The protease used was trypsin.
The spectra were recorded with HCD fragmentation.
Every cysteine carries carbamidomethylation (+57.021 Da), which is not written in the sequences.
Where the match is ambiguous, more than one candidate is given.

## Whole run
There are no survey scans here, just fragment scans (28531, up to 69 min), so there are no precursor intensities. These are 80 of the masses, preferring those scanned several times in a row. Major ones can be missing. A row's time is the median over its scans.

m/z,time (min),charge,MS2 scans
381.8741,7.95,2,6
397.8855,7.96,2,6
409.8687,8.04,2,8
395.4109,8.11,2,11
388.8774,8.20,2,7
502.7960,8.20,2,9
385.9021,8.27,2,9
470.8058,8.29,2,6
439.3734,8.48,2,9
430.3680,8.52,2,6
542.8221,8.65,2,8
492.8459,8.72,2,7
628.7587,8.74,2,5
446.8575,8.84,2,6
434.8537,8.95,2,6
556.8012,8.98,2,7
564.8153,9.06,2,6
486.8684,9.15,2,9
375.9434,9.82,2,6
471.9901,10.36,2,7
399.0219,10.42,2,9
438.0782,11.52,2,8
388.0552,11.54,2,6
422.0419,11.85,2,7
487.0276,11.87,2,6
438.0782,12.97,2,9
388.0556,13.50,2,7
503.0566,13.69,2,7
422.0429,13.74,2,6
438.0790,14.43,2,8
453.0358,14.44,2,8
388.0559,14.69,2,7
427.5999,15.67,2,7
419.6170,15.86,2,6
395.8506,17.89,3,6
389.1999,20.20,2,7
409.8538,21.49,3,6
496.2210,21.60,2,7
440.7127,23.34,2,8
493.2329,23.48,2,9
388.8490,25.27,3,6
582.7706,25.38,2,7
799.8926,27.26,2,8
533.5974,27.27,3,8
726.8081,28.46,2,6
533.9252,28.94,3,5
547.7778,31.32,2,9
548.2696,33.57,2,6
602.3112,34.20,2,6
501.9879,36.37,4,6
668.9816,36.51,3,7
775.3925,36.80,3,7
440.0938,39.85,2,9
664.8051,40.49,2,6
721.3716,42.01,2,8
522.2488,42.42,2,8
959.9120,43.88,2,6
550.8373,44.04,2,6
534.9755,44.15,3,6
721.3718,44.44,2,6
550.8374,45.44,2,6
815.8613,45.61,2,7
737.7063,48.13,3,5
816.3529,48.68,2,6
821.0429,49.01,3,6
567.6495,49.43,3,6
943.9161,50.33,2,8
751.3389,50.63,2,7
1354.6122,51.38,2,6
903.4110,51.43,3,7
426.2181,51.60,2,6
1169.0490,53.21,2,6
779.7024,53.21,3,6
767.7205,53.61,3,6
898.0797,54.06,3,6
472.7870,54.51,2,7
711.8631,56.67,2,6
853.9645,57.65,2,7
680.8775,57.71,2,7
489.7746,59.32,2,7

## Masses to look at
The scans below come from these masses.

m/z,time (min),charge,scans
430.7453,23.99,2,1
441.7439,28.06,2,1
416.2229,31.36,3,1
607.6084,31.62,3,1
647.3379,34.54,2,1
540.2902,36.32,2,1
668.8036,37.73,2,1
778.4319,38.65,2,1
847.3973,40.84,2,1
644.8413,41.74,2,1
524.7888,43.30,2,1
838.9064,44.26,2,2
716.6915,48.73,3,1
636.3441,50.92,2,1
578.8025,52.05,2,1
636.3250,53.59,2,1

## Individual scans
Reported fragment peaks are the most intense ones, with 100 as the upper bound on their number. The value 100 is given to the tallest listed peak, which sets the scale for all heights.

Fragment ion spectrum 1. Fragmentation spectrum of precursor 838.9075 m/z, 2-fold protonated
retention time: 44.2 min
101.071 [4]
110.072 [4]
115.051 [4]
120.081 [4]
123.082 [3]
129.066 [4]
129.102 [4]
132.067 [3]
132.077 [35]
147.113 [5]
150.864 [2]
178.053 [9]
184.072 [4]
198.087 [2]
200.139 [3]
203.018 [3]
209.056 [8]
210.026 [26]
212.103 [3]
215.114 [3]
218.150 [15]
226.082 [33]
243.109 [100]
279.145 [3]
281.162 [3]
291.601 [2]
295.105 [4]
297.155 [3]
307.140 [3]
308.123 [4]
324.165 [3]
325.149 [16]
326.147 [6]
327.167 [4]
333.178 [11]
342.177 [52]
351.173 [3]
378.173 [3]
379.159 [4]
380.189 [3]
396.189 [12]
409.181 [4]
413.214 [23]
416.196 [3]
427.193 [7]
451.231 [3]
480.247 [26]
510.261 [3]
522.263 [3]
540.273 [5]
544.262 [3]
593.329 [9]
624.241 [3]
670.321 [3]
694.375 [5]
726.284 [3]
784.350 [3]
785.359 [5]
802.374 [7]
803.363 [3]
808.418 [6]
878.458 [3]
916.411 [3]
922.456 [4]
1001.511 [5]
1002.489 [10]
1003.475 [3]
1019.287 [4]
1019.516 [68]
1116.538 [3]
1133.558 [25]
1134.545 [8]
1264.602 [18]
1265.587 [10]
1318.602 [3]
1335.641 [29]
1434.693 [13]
Match: NQVAMNPNNTIFDAK 99%
Marked peaks: 243.109 is b2 | 1019.516 is y9 | 342.177 is b3 | 226.082 is b2-NH3 | 1335.641 is y12 | 480.247 is y4 | 1133.558 is y10 | 413.214 is b4 | 1264.602 is y11 | 325.149 is b3-NH3 | 218.150 is y2 | 1434.693 is y13 | 396.189 is b4-NH3 | 333.178 is y3 | 1002.489 is y9-NH3 | 593.329 is y5 | 427.193 is internal PNNT | 808.418 is y7 | 326.147 is internal NPN | 1001.511 is y9-H2O | 147.113 is y1 | 694.375 is y6 | 101.071 is immonium Q | 922.456 is y8 | 129.102 is y1-H2O | 120.081 is immonium F | 1116.538 is y10-NH3 | 1318.602 is y12-NH3 | 215.114 is a2 | 416.196 is internal VAMN | 510.261 is y9^2 | 324.165 is b3-H2O | 212.103 is internal NP | 200.139 is y2-H2O

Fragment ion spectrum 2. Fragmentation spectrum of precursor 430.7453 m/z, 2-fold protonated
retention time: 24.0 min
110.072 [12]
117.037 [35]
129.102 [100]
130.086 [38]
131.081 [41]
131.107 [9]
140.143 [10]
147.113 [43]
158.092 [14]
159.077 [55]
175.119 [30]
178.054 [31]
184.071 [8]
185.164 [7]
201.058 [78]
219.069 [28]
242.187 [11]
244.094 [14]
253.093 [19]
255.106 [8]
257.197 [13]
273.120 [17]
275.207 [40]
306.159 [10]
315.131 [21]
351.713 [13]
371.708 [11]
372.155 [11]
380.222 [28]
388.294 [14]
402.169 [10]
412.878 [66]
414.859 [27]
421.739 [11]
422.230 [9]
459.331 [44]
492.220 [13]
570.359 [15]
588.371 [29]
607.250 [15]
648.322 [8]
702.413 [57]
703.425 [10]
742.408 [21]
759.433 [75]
Match: TGNEALKK 99%
Marked peaks: 129.102 is y1-H2O | 759.433 is y7 | 702.413 is y6 | 159.077 is b2 | 459.331 is y4 | 147.113 is y1 | 131.081 is a2 | 275.207 is y2 | 130.086 is y1-NH3 | 588.371 is y5 | 380.222 is y7^2 | 742.408 is y7-NH3 | 315.131 is internal NEA | 273.120 is b3 | 570.359 is y5-H2O | 388.294 is y3 | 244.094 is internal NE | 351.713 is y6^2 | 257.197 is y2-H2O | 371.708 is y7-NH3^2 | 421.739 is precursor-H2O^2 | 242.187 is internal LK | 402.169 is b4 | 422.230 is precursor-NH3^2 | 255.106 is b3-H2O

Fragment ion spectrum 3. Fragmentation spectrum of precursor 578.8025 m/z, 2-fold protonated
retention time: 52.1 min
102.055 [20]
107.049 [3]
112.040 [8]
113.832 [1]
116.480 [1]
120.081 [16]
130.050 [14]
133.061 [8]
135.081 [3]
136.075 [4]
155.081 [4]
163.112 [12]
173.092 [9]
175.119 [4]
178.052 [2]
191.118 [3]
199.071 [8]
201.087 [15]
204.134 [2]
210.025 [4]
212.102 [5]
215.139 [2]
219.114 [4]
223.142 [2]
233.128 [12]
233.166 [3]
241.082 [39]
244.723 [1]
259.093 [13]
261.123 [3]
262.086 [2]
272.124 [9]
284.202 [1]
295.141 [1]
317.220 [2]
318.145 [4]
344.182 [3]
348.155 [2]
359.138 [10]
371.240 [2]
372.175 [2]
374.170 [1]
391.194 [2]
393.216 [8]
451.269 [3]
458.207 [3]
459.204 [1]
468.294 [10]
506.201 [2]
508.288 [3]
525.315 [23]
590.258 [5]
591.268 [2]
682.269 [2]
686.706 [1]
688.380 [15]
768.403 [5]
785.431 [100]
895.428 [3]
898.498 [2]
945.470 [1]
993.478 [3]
Match: [Acetyl]-SELPYGPPVR 99%
Marked peaks: 785.431 is y7 | 241.082 is b2-H2O | 525.315 is y5 | 102.055 is a1 | 688.380 is y6 | 130.050 is b1 | 259.093 is b2 | 233.128 is internal PY-CO | 468.294 is y4 | 393.216 is y7^2 | 768.403 is y7-NH3 | 175.119 is y1 | 136.075 is immonium Y | 318.145 is internal PYG | 155.081 is internal GP | 451.269 is y4-NH3 | 344.182 is a3 | 261.123 is internal PY | 508.288 is y5-NH3 | 372.175 is b3 | 371.240 is y3

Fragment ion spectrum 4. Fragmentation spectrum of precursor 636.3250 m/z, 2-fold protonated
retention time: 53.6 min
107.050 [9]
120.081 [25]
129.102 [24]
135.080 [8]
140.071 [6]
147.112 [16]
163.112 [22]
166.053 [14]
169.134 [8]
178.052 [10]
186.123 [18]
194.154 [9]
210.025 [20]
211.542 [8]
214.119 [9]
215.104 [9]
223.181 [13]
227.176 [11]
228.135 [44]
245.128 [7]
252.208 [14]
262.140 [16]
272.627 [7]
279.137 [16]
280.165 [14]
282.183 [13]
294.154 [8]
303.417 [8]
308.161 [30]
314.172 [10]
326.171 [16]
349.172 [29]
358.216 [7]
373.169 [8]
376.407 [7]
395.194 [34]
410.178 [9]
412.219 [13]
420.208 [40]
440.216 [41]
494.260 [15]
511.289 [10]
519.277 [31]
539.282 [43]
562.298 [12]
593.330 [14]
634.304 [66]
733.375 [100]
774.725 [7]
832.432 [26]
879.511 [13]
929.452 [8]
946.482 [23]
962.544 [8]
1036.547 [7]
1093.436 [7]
Match: [Gln->pyro-Glu]-QTLNVVDVASDK 99%
Marked peaks: 733.375 is y7 | 634.304 is y6 | 228.135 is internal LN | 539.282 is b5 | 440.216 is b4 | 420.208 is y4 | 519.277 is y5 | 308.161 is b3-H2O | 349.172 is y3 | 832.432 is y8 | 129.102 is y1-H2O | 946.482 is y9 | 186.123 is internal NV-CO | 262.140 is y2 | 147.112 is y1 | 326.171 is b3 | 412.219 is a4 | 314.172 is internal VVD | 511.289 is a5 | 215.104 is internal VD | 214.119 is internal NV | 373.169 is internal DVAS | 929.452 is y9-NH3

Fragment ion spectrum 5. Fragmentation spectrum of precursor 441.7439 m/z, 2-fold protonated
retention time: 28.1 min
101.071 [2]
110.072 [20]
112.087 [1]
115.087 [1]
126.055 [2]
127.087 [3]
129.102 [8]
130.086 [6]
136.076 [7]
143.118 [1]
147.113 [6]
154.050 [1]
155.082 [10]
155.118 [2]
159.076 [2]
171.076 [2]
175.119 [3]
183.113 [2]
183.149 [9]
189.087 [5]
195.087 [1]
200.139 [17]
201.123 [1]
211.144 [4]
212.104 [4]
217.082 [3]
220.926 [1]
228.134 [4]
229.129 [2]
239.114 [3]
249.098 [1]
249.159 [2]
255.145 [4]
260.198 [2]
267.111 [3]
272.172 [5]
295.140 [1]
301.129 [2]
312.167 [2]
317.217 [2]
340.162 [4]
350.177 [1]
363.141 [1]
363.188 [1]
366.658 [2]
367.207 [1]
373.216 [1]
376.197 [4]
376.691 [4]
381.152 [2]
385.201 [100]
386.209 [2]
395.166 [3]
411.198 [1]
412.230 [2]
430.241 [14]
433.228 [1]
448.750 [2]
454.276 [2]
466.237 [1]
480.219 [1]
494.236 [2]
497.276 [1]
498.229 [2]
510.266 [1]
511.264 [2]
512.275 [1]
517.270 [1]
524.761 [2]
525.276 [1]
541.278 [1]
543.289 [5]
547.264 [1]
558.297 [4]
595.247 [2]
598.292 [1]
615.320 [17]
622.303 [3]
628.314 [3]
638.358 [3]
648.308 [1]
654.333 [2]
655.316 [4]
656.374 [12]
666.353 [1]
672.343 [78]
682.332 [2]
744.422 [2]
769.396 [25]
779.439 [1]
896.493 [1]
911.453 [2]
Match: LPGGQGTPR 99%
Marked peaks: 385.201 is y8^2 | 672.343 is y7 | 769.396 is y8 | 615.320 is y6 | 430.241 is y4 | 155.082 is internal PG | 183.149 is a2 | 272.172 is y2 | 558.297 is y5 | 340.162 is internal PGGQ | 255.145 is y2-NH3 | 376.197 is y8-H2O^2 | 655.316 is y7-NH3 | 212.104 is internal PGG | 211.144 is b2 | 376.691 is y8-NH3^2 | 127.087 is internal PG-CO | 175.119 is y1 | 101.071 is immonium Q | 654.333 is y7-H2O | 412.230 is y4-H2O | 159.076 is internal GT | 498.229 is internal PGGQGT | 373.216 is y3 | 510.266 is b6 | 541.278 is y5-NH3 | 112.087 is immonium R-NH3 | 598.292 is y6-NH3 | 433.228 is precursor-NH3^2

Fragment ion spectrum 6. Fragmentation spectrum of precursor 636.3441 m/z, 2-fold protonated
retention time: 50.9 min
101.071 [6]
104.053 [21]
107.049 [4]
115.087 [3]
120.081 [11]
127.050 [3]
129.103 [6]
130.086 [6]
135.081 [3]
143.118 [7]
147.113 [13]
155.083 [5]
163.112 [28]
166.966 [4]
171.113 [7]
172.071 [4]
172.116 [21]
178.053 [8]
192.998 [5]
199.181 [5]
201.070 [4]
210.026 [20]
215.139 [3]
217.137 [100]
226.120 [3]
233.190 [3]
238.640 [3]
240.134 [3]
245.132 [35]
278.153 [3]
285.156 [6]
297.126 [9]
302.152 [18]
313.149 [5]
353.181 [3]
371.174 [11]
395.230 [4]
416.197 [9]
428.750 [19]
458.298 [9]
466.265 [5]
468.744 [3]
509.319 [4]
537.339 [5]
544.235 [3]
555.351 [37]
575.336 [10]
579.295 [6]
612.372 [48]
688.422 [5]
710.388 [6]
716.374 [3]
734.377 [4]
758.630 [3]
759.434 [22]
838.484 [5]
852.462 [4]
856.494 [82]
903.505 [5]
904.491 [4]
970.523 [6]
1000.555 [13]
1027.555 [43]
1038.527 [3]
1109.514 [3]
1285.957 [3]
Match: MLGNPFGPPTLK 99%
Marked peaks: 217.137 is a2 | 856.494 is y8 | 612.372 is y6 | 1027.555 is y10 | 555.351 is y5 | 245.132 is b2 | 759.434 is y7 | 104.053 is immonium M | 428.750 is y8^2 | 302.152 is b3 | 147.113 is y1 | 120.081 is immonium F | 458.298 is y4 | 416.197 is b4 | 171.113 is internal LG | 143.118 is internal LG-CO | 285.156 is internal LGN | 130.086 is y1-NH3 | 129.103 is y1-H2O | 838.484 is y8-H2O | 155.083 is internal GP | 537.339 is y5-H2O | 172.071 is internal GN | 353.181 is internal GPPT | 215.139 is internal TL

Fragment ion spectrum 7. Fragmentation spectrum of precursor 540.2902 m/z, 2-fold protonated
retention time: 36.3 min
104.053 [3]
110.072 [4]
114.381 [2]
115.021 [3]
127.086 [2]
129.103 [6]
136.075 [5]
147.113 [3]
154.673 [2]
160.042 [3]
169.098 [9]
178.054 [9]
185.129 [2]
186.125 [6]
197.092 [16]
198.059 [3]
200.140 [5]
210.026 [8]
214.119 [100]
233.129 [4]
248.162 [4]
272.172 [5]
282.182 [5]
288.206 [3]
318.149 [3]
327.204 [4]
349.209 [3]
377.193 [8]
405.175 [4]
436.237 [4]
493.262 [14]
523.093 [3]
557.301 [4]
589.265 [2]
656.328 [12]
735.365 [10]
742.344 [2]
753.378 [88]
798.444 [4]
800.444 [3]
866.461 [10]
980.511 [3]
Match: VNIPYGSTTK 99%
Marked peaks: 214.119 is b2 | 753.378 is y7 | 197.092 is b2-NH3 | 493.262 is y5 | 656.328 is y6 | 866.461 is y8 | 735.365 is y7-H2O | 377.193 is y7^2 | 129.103 is y1-H2O | 186.125 is a2 | 136.075 is immonium Y | 327.204 is b3 | 436.237 is y4 | 405.175 is internal PYGS | 248.162 is y2 | 980.511 is y9 | 147.113 is y1 | 349.209 is y3

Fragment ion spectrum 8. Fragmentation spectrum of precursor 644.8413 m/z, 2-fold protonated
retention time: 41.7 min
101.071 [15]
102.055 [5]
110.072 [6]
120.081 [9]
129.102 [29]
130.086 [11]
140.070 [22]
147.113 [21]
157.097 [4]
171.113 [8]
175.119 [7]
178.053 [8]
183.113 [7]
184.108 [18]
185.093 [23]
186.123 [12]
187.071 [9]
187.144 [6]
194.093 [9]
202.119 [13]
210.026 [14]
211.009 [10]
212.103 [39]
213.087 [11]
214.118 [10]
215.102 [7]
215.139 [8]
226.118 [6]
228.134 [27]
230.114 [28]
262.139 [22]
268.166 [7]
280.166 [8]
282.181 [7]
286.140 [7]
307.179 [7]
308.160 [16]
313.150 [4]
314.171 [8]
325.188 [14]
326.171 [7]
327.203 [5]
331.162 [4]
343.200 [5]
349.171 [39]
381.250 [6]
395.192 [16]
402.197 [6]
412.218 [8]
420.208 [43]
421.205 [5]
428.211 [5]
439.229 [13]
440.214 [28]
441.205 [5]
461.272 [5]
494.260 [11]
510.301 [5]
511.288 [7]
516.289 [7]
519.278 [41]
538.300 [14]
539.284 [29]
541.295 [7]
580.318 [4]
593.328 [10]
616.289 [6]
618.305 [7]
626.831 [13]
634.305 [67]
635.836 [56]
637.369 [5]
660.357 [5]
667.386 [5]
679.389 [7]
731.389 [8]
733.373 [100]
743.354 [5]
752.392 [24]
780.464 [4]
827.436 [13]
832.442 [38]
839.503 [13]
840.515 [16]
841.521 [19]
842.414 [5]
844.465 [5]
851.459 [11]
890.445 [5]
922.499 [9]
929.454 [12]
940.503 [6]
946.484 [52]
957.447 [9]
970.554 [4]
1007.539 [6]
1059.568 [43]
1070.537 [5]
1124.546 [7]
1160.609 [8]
Against scan 4, the neutral mass is about 17.03 Da heavier. Recurring here: scan 4's y2, y3, y4, y5, y6, y7, y8 and y9. Moved by the same mass: that scan's b3 to 343.200.
Match: QTLNVVDVASDK 99%
Marked peaks: 733.373 is y7 | 634.305 is y6 | 635.836 is precursor-H2O^2 | 946.484 is y9 | 420.208 is y4 | 1059.568 is y10 | 519.278 is y5 | 349.171 is y3 | 212.103 is b2-H2O | 832.442 is y8 | 539.284 is b5-NH3 | 129.102 is y1-H2O | 230.114 is b2 | 440.214 is b4-NH3 | 228.134 is internal LN | 752.392 is b7-H2O | 262.139 is y2 | 147.113 is y1 | 101.071 is a1 | 538.300 is b5-H2O | 325.188 is b3-H2O | 202.119 is a2 | 439.229 is b4-H2O | 929.454 is y9-NH3 | 186.123 is internal NV-CO | 130.086 is y1-NH3 | 851.459 is b8-H2O | 213.087 is b2-NH3 | 214.118 is internal NV | 922.499 is b9-H2O | 314.171 is internal VVD | 215.139 is internal TL | 1160.609 is y11 | 171.113 is internal VA | 286.140 is internal DVA | 326.171 is b3-NH3 | 215.102 is internal VD | 187.144 is internal TL-CO | 940.503 is b9 | 616.289 is y6-H2O | 402.197 is y4-H2O | 637.369 is b6-H2O | 428.211 is internal NVVD | 327.203 is internal LNV | 343.200 is b3 | 331.162 is y3-H2O

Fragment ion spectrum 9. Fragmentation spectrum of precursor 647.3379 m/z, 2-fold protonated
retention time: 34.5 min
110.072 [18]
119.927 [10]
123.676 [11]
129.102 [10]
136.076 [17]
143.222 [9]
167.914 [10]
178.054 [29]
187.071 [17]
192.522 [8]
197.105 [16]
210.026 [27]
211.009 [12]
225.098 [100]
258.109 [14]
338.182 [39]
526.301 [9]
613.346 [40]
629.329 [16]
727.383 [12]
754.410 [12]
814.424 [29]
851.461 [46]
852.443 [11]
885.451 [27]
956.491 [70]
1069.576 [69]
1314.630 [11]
Match: SHLAASNPPFPR 99%
Marked peaks: 225.098 is b2 | 956.491 is y9 | 1069.576 is y10 | 613.346 is y5 | 338.182 is b3 | 814.424 is y7 | 885.451 is y8 | 110.072 is immonium H | 197.105 is a2 | 727.383 is y6

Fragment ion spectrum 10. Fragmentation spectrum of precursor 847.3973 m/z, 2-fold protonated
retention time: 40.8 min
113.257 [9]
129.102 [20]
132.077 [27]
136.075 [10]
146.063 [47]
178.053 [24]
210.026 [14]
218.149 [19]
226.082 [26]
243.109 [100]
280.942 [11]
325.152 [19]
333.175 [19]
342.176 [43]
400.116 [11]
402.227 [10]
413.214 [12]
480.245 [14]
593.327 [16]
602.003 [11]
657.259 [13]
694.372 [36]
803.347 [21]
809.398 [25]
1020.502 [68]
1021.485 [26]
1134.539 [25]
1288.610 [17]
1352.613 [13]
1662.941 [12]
Compared with scan 1, this peptide measures about 16.98 Da heavier. Shared peaks include that scan's b2, b3, b4, y2, y3, y4, y5 and y6. Moved by the same mass: that scan's y12 to 1352.613.
Match: NQVAM[Oxidation]NPNN[Deamidated]TIFDAK 90%; or NQVAM[Oxidation]NPN[Deamidated]NTIFDAK 5%
The site of the modification is ambiguous.
Marked peaks for the leading candidate: 243.109 is b2 | 1020.502 is y9 | 342.176 is b3 | 694.372 is y6 | 226.082 is b2-NH3 | 1134.539 is y10 | 809.398 is y7 | 129.102 is y1-H2O | 333.175 is y3 | 218.149 is y2 | 325.152 is b3-NH3 | 1288.610 is y12-CH4SO | 593.327 is y5 | 480.245 is y4 | 657.259 is b6-NH3 | 1352.613 is y12 | 413.214 is b4

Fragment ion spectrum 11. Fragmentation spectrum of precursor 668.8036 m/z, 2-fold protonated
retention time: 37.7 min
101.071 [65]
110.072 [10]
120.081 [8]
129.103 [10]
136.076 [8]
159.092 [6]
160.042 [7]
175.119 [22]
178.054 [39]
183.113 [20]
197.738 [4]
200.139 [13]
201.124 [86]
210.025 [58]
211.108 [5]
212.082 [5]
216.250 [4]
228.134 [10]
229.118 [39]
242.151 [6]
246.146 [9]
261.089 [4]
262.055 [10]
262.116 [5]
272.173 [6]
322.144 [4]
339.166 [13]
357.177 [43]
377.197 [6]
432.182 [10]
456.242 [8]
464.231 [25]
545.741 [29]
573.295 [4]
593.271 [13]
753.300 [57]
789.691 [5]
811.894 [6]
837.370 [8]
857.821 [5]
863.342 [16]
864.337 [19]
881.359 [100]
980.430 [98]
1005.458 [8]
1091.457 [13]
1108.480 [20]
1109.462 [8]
Match: DLQVQCESMAR 99%
Marked peaks: 881.359 is y7 | 980.430 is y8 | 201.124 is a2 | 101.071 is immonium Q | 753.300 is y6 | 357.177 is b3 | 229.118 is b2 | 545.741 is y9-H2O^2 | 464.231 is y4 | 175.119 is y1 | 1108.480 is y9 | 864.337 is y7-NH3 | 863.342 is y7-H2O | 339.166 is b3-H2O | 200.139 is internal QV-CO | 1091.457 is b9 | 593.271 is y5 | 432.182 is y7-H2O^2 | 228.134 is internal QV | 456.242 is b4 | 242.151 is internal LQ | 377.197 is y3 | 211.108 is b2-H2O

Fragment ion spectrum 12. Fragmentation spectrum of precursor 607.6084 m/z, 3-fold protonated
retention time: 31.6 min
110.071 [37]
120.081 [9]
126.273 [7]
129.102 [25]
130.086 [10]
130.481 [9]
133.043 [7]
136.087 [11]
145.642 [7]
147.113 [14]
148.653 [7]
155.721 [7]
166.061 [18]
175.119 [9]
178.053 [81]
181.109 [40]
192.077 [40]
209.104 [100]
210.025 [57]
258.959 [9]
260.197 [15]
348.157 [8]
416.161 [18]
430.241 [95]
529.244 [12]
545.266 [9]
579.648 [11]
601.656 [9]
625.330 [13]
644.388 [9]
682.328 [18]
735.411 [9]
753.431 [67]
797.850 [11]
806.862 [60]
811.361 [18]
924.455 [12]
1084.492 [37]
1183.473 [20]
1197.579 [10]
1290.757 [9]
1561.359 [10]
Match: AHPGTCICIEHDPTGR 99%
Marked peaks: 209.104 is b2 | 430.241 is y4 | 806.862 is y14^2 | 181.109 is a2 | 1084.492 is y9 | 110.071 is immonium H | 811.361 is y7 | 416.161 is internal PGTC | 682.328 is y6 | 529.244 is internal PGTCI | 924.455 is y8 | 797.850 is y14-H2O^2 | 1197.579 is y10 | 545.266 is y5 | 175.119 is y1 | 133.043 is immonium C(cam)

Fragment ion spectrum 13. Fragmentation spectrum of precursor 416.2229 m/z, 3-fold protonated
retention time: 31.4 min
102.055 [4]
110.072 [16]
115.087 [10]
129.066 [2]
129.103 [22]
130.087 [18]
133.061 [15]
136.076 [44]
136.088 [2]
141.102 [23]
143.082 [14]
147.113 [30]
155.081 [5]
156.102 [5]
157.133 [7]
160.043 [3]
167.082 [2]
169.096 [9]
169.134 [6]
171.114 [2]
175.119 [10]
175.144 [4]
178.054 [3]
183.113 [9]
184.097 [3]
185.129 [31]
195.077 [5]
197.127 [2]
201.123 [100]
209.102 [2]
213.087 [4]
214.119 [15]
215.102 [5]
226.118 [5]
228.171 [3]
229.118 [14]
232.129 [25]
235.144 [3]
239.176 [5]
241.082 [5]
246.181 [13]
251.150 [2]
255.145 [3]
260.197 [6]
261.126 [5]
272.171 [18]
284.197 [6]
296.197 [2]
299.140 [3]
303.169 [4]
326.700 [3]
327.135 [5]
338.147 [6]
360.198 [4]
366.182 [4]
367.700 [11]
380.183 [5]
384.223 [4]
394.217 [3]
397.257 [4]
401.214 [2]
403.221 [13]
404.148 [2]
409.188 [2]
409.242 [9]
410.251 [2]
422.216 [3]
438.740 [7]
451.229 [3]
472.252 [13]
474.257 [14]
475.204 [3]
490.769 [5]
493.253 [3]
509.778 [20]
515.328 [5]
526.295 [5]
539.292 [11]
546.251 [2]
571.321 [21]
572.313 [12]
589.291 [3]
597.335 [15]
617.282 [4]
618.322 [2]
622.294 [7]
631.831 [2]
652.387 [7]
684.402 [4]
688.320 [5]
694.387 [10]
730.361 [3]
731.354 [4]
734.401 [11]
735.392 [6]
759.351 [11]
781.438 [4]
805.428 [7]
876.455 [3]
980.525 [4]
Match: DLAAAAHAEHIK 99%
Marked peaks: 201.123 is a2 | 147.113 is y1 | 129.103 is y1-H2O | 509.778 is y10^2 | 130.087 is y1-NH3 | 110.072 is immonium H | 214.119 is internal AAA | 597.335 is y5 | 474.257 is y9^2 | 229.118 is b2 | 403.221 is y7^2 | 734.401 is y6 | 367.700 is y6^2 | 805.428 is y7 | 438.740 is y8^2 | 338.147 is internal HAE | 260.197 is y2 | 526.295 is y4 | 397.257 is y3 | 102.055 is immonium E | 394.217 is y7-H2O^2 | 876.455 is y8 | 475.204 is internal HAEH | 451.229 is internal AEHI

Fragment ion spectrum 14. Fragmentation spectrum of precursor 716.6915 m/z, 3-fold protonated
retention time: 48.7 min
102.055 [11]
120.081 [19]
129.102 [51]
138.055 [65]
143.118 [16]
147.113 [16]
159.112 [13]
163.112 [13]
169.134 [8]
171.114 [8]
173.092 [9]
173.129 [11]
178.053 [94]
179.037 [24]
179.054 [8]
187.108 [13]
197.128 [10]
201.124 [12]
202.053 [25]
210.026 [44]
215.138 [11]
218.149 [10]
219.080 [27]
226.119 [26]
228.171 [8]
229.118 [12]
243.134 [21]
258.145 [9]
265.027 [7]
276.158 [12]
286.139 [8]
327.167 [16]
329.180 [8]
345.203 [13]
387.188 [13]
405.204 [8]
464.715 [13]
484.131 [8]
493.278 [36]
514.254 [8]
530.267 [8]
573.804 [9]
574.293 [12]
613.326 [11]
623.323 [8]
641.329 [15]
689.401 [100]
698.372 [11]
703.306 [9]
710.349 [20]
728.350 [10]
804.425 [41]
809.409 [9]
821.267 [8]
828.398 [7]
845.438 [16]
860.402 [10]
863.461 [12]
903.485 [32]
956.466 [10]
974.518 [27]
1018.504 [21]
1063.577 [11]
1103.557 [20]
Match: AM[Oxidation]PQTGTGVSVEAVDPVFQAK 99%
Marked peaks: 689.401 is y6 | 129.102 is y1-H2O | 804.425 is y7 | 493.278 is y4 | 903.485 is y8 | 974.518 is y9 | 219.080 is b2 | 1103.557 is y10 | 120.081 is immonium F | 147.113 is y1 | 327.167 is internal PQT | 345.203 is y6^2 | 387.188 is internal SVEA | 201.124 is y2-NH3 | 102.055 is immonium E | 218.149 is y2 | 258.145 is internal TGV | 703.306 is b7 | 286.139 is internal AVD | 329.180 is y3-NH3

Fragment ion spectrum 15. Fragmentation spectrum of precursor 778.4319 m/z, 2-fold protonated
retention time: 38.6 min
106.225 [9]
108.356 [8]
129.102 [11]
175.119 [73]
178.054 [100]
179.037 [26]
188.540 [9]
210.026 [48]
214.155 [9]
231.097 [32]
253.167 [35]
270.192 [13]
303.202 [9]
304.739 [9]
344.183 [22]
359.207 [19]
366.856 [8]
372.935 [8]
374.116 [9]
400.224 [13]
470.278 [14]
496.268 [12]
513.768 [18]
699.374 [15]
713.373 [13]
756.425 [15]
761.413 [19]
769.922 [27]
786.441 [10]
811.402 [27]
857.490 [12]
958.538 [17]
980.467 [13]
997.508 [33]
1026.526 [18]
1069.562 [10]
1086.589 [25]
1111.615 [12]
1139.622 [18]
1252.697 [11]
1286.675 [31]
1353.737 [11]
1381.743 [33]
Match: LRAEQTAANALLER 99%
Marked peaks: 175.119 is y1 | 253.167 is b2-NH3 | 1381.743 is b13 | 1286.675 is y12 | 769.922 is precursor-NH3^2 | 1086.589 is y10 | 1026.526 is b10 | 513.768 is b10^2 | 1139.622 is b11 | 958.538 is y9 | 699.374 is b6 | 470.278 is b4 | 713.373 is y13-NH3^2 | 270.192 is b2 | 400.224 is y3-NH3 | 1111.615 is a11 | 857.490 is y8 | 1252.697 is b12 | 786.441 is y7 | 1069.562 is y10-NH3

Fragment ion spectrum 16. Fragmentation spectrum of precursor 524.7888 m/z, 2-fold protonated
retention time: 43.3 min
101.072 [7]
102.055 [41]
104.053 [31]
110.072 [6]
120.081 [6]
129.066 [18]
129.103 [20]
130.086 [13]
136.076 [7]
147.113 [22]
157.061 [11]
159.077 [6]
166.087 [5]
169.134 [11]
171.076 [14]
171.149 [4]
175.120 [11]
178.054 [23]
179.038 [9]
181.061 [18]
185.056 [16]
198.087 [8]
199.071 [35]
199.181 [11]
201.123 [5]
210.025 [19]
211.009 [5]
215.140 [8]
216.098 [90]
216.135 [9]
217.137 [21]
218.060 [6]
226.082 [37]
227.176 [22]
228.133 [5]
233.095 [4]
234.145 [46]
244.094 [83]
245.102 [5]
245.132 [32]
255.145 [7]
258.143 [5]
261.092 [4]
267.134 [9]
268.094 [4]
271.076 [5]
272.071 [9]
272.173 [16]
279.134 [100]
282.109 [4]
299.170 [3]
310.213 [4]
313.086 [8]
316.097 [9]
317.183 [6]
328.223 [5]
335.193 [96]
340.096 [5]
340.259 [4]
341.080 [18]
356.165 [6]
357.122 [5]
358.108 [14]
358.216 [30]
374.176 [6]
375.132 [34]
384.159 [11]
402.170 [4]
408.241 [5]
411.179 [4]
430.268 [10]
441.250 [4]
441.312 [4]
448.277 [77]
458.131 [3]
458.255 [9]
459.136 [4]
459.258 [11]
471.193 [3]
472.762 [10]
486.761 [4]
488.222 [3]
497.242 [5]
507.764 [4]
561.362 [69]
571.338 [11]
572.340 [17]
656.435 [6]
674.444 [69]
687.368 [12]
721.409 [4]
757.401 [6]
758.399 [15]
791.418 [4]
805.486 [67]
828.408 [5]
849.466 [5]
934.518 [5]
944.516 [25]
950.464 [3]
Match: NEMLIITSK 99%
Marked peaks: 335.193 is y3 | 216.098 is a2 | 244.094 is b2 | 448.277 is y4 | 561.362 is y5 | 674.444 is y6 | 805.486 is y7 | 234.145 is y2 | 102.055 is immonium E | 226.082 is b2-H2O | 375.132 is b3 | 245.132 is internal ML | 104.053 is immonium M | 358.216 is internal MLI | 227.176 is internal LI | 147.113 is y1 | 217.137 is internal ML-CO | 129.103 is y1-H2O | 358.108 is b3-NH3 | 130.086 is y1-NH3 | 199.181 is internal LI-CO | 459.258 is y8-NH3^2 | 430.268 is y4-H2O | 216.135 is y2-H2O | 215.140 is internal IT | 317.183 is y3-H2O | 374.176 is internal EML | 356.165 is internal EML-H2O | 656.435 is y6-H2O | 328.223 is internal IIT | 357.122 is b3-H2O | 340.259 is internal LII | 233.095 is internal EM-CO | 310.213 is internal IIT-H2O | 261.092 is internal EM | 488.222 is b4 | 471.193 is b4-NH3

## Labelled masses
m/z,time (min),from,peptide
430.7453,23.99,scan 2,TGNEALKK
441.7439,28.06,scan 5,LPGGQGTPR
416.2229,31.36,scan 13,DLAAAAHAEHIK
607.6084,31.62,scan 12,AHPGTCICIEHDPTGR
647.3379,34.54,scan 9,SHLAASNPPFPR
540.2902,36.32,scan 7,VNIPYGSTTK
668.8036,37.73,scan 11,DLQVQCESMAR
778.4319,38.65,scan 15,LRAEQTAANALLER
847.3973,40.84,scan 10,NQVAM[Oxidation]NPNN[Deamidated]TIFDAK (site uncertain)
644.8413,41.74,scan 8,QTLNVVDVASDK
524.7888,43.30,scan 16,NEMLIITSK
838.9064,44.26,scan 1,NQVAMNPNNTIFDAK
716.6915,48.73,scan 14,AM[Oxidation]PQTGTGVSVEAVDPVFQAK
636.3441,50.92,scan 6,MLGNPFGPPTLK
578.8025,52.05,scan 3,[Acetyl]-SELPYGPPVR
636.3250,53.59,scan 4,[Gln->pyro-Glu]-QTLNVVDVASDK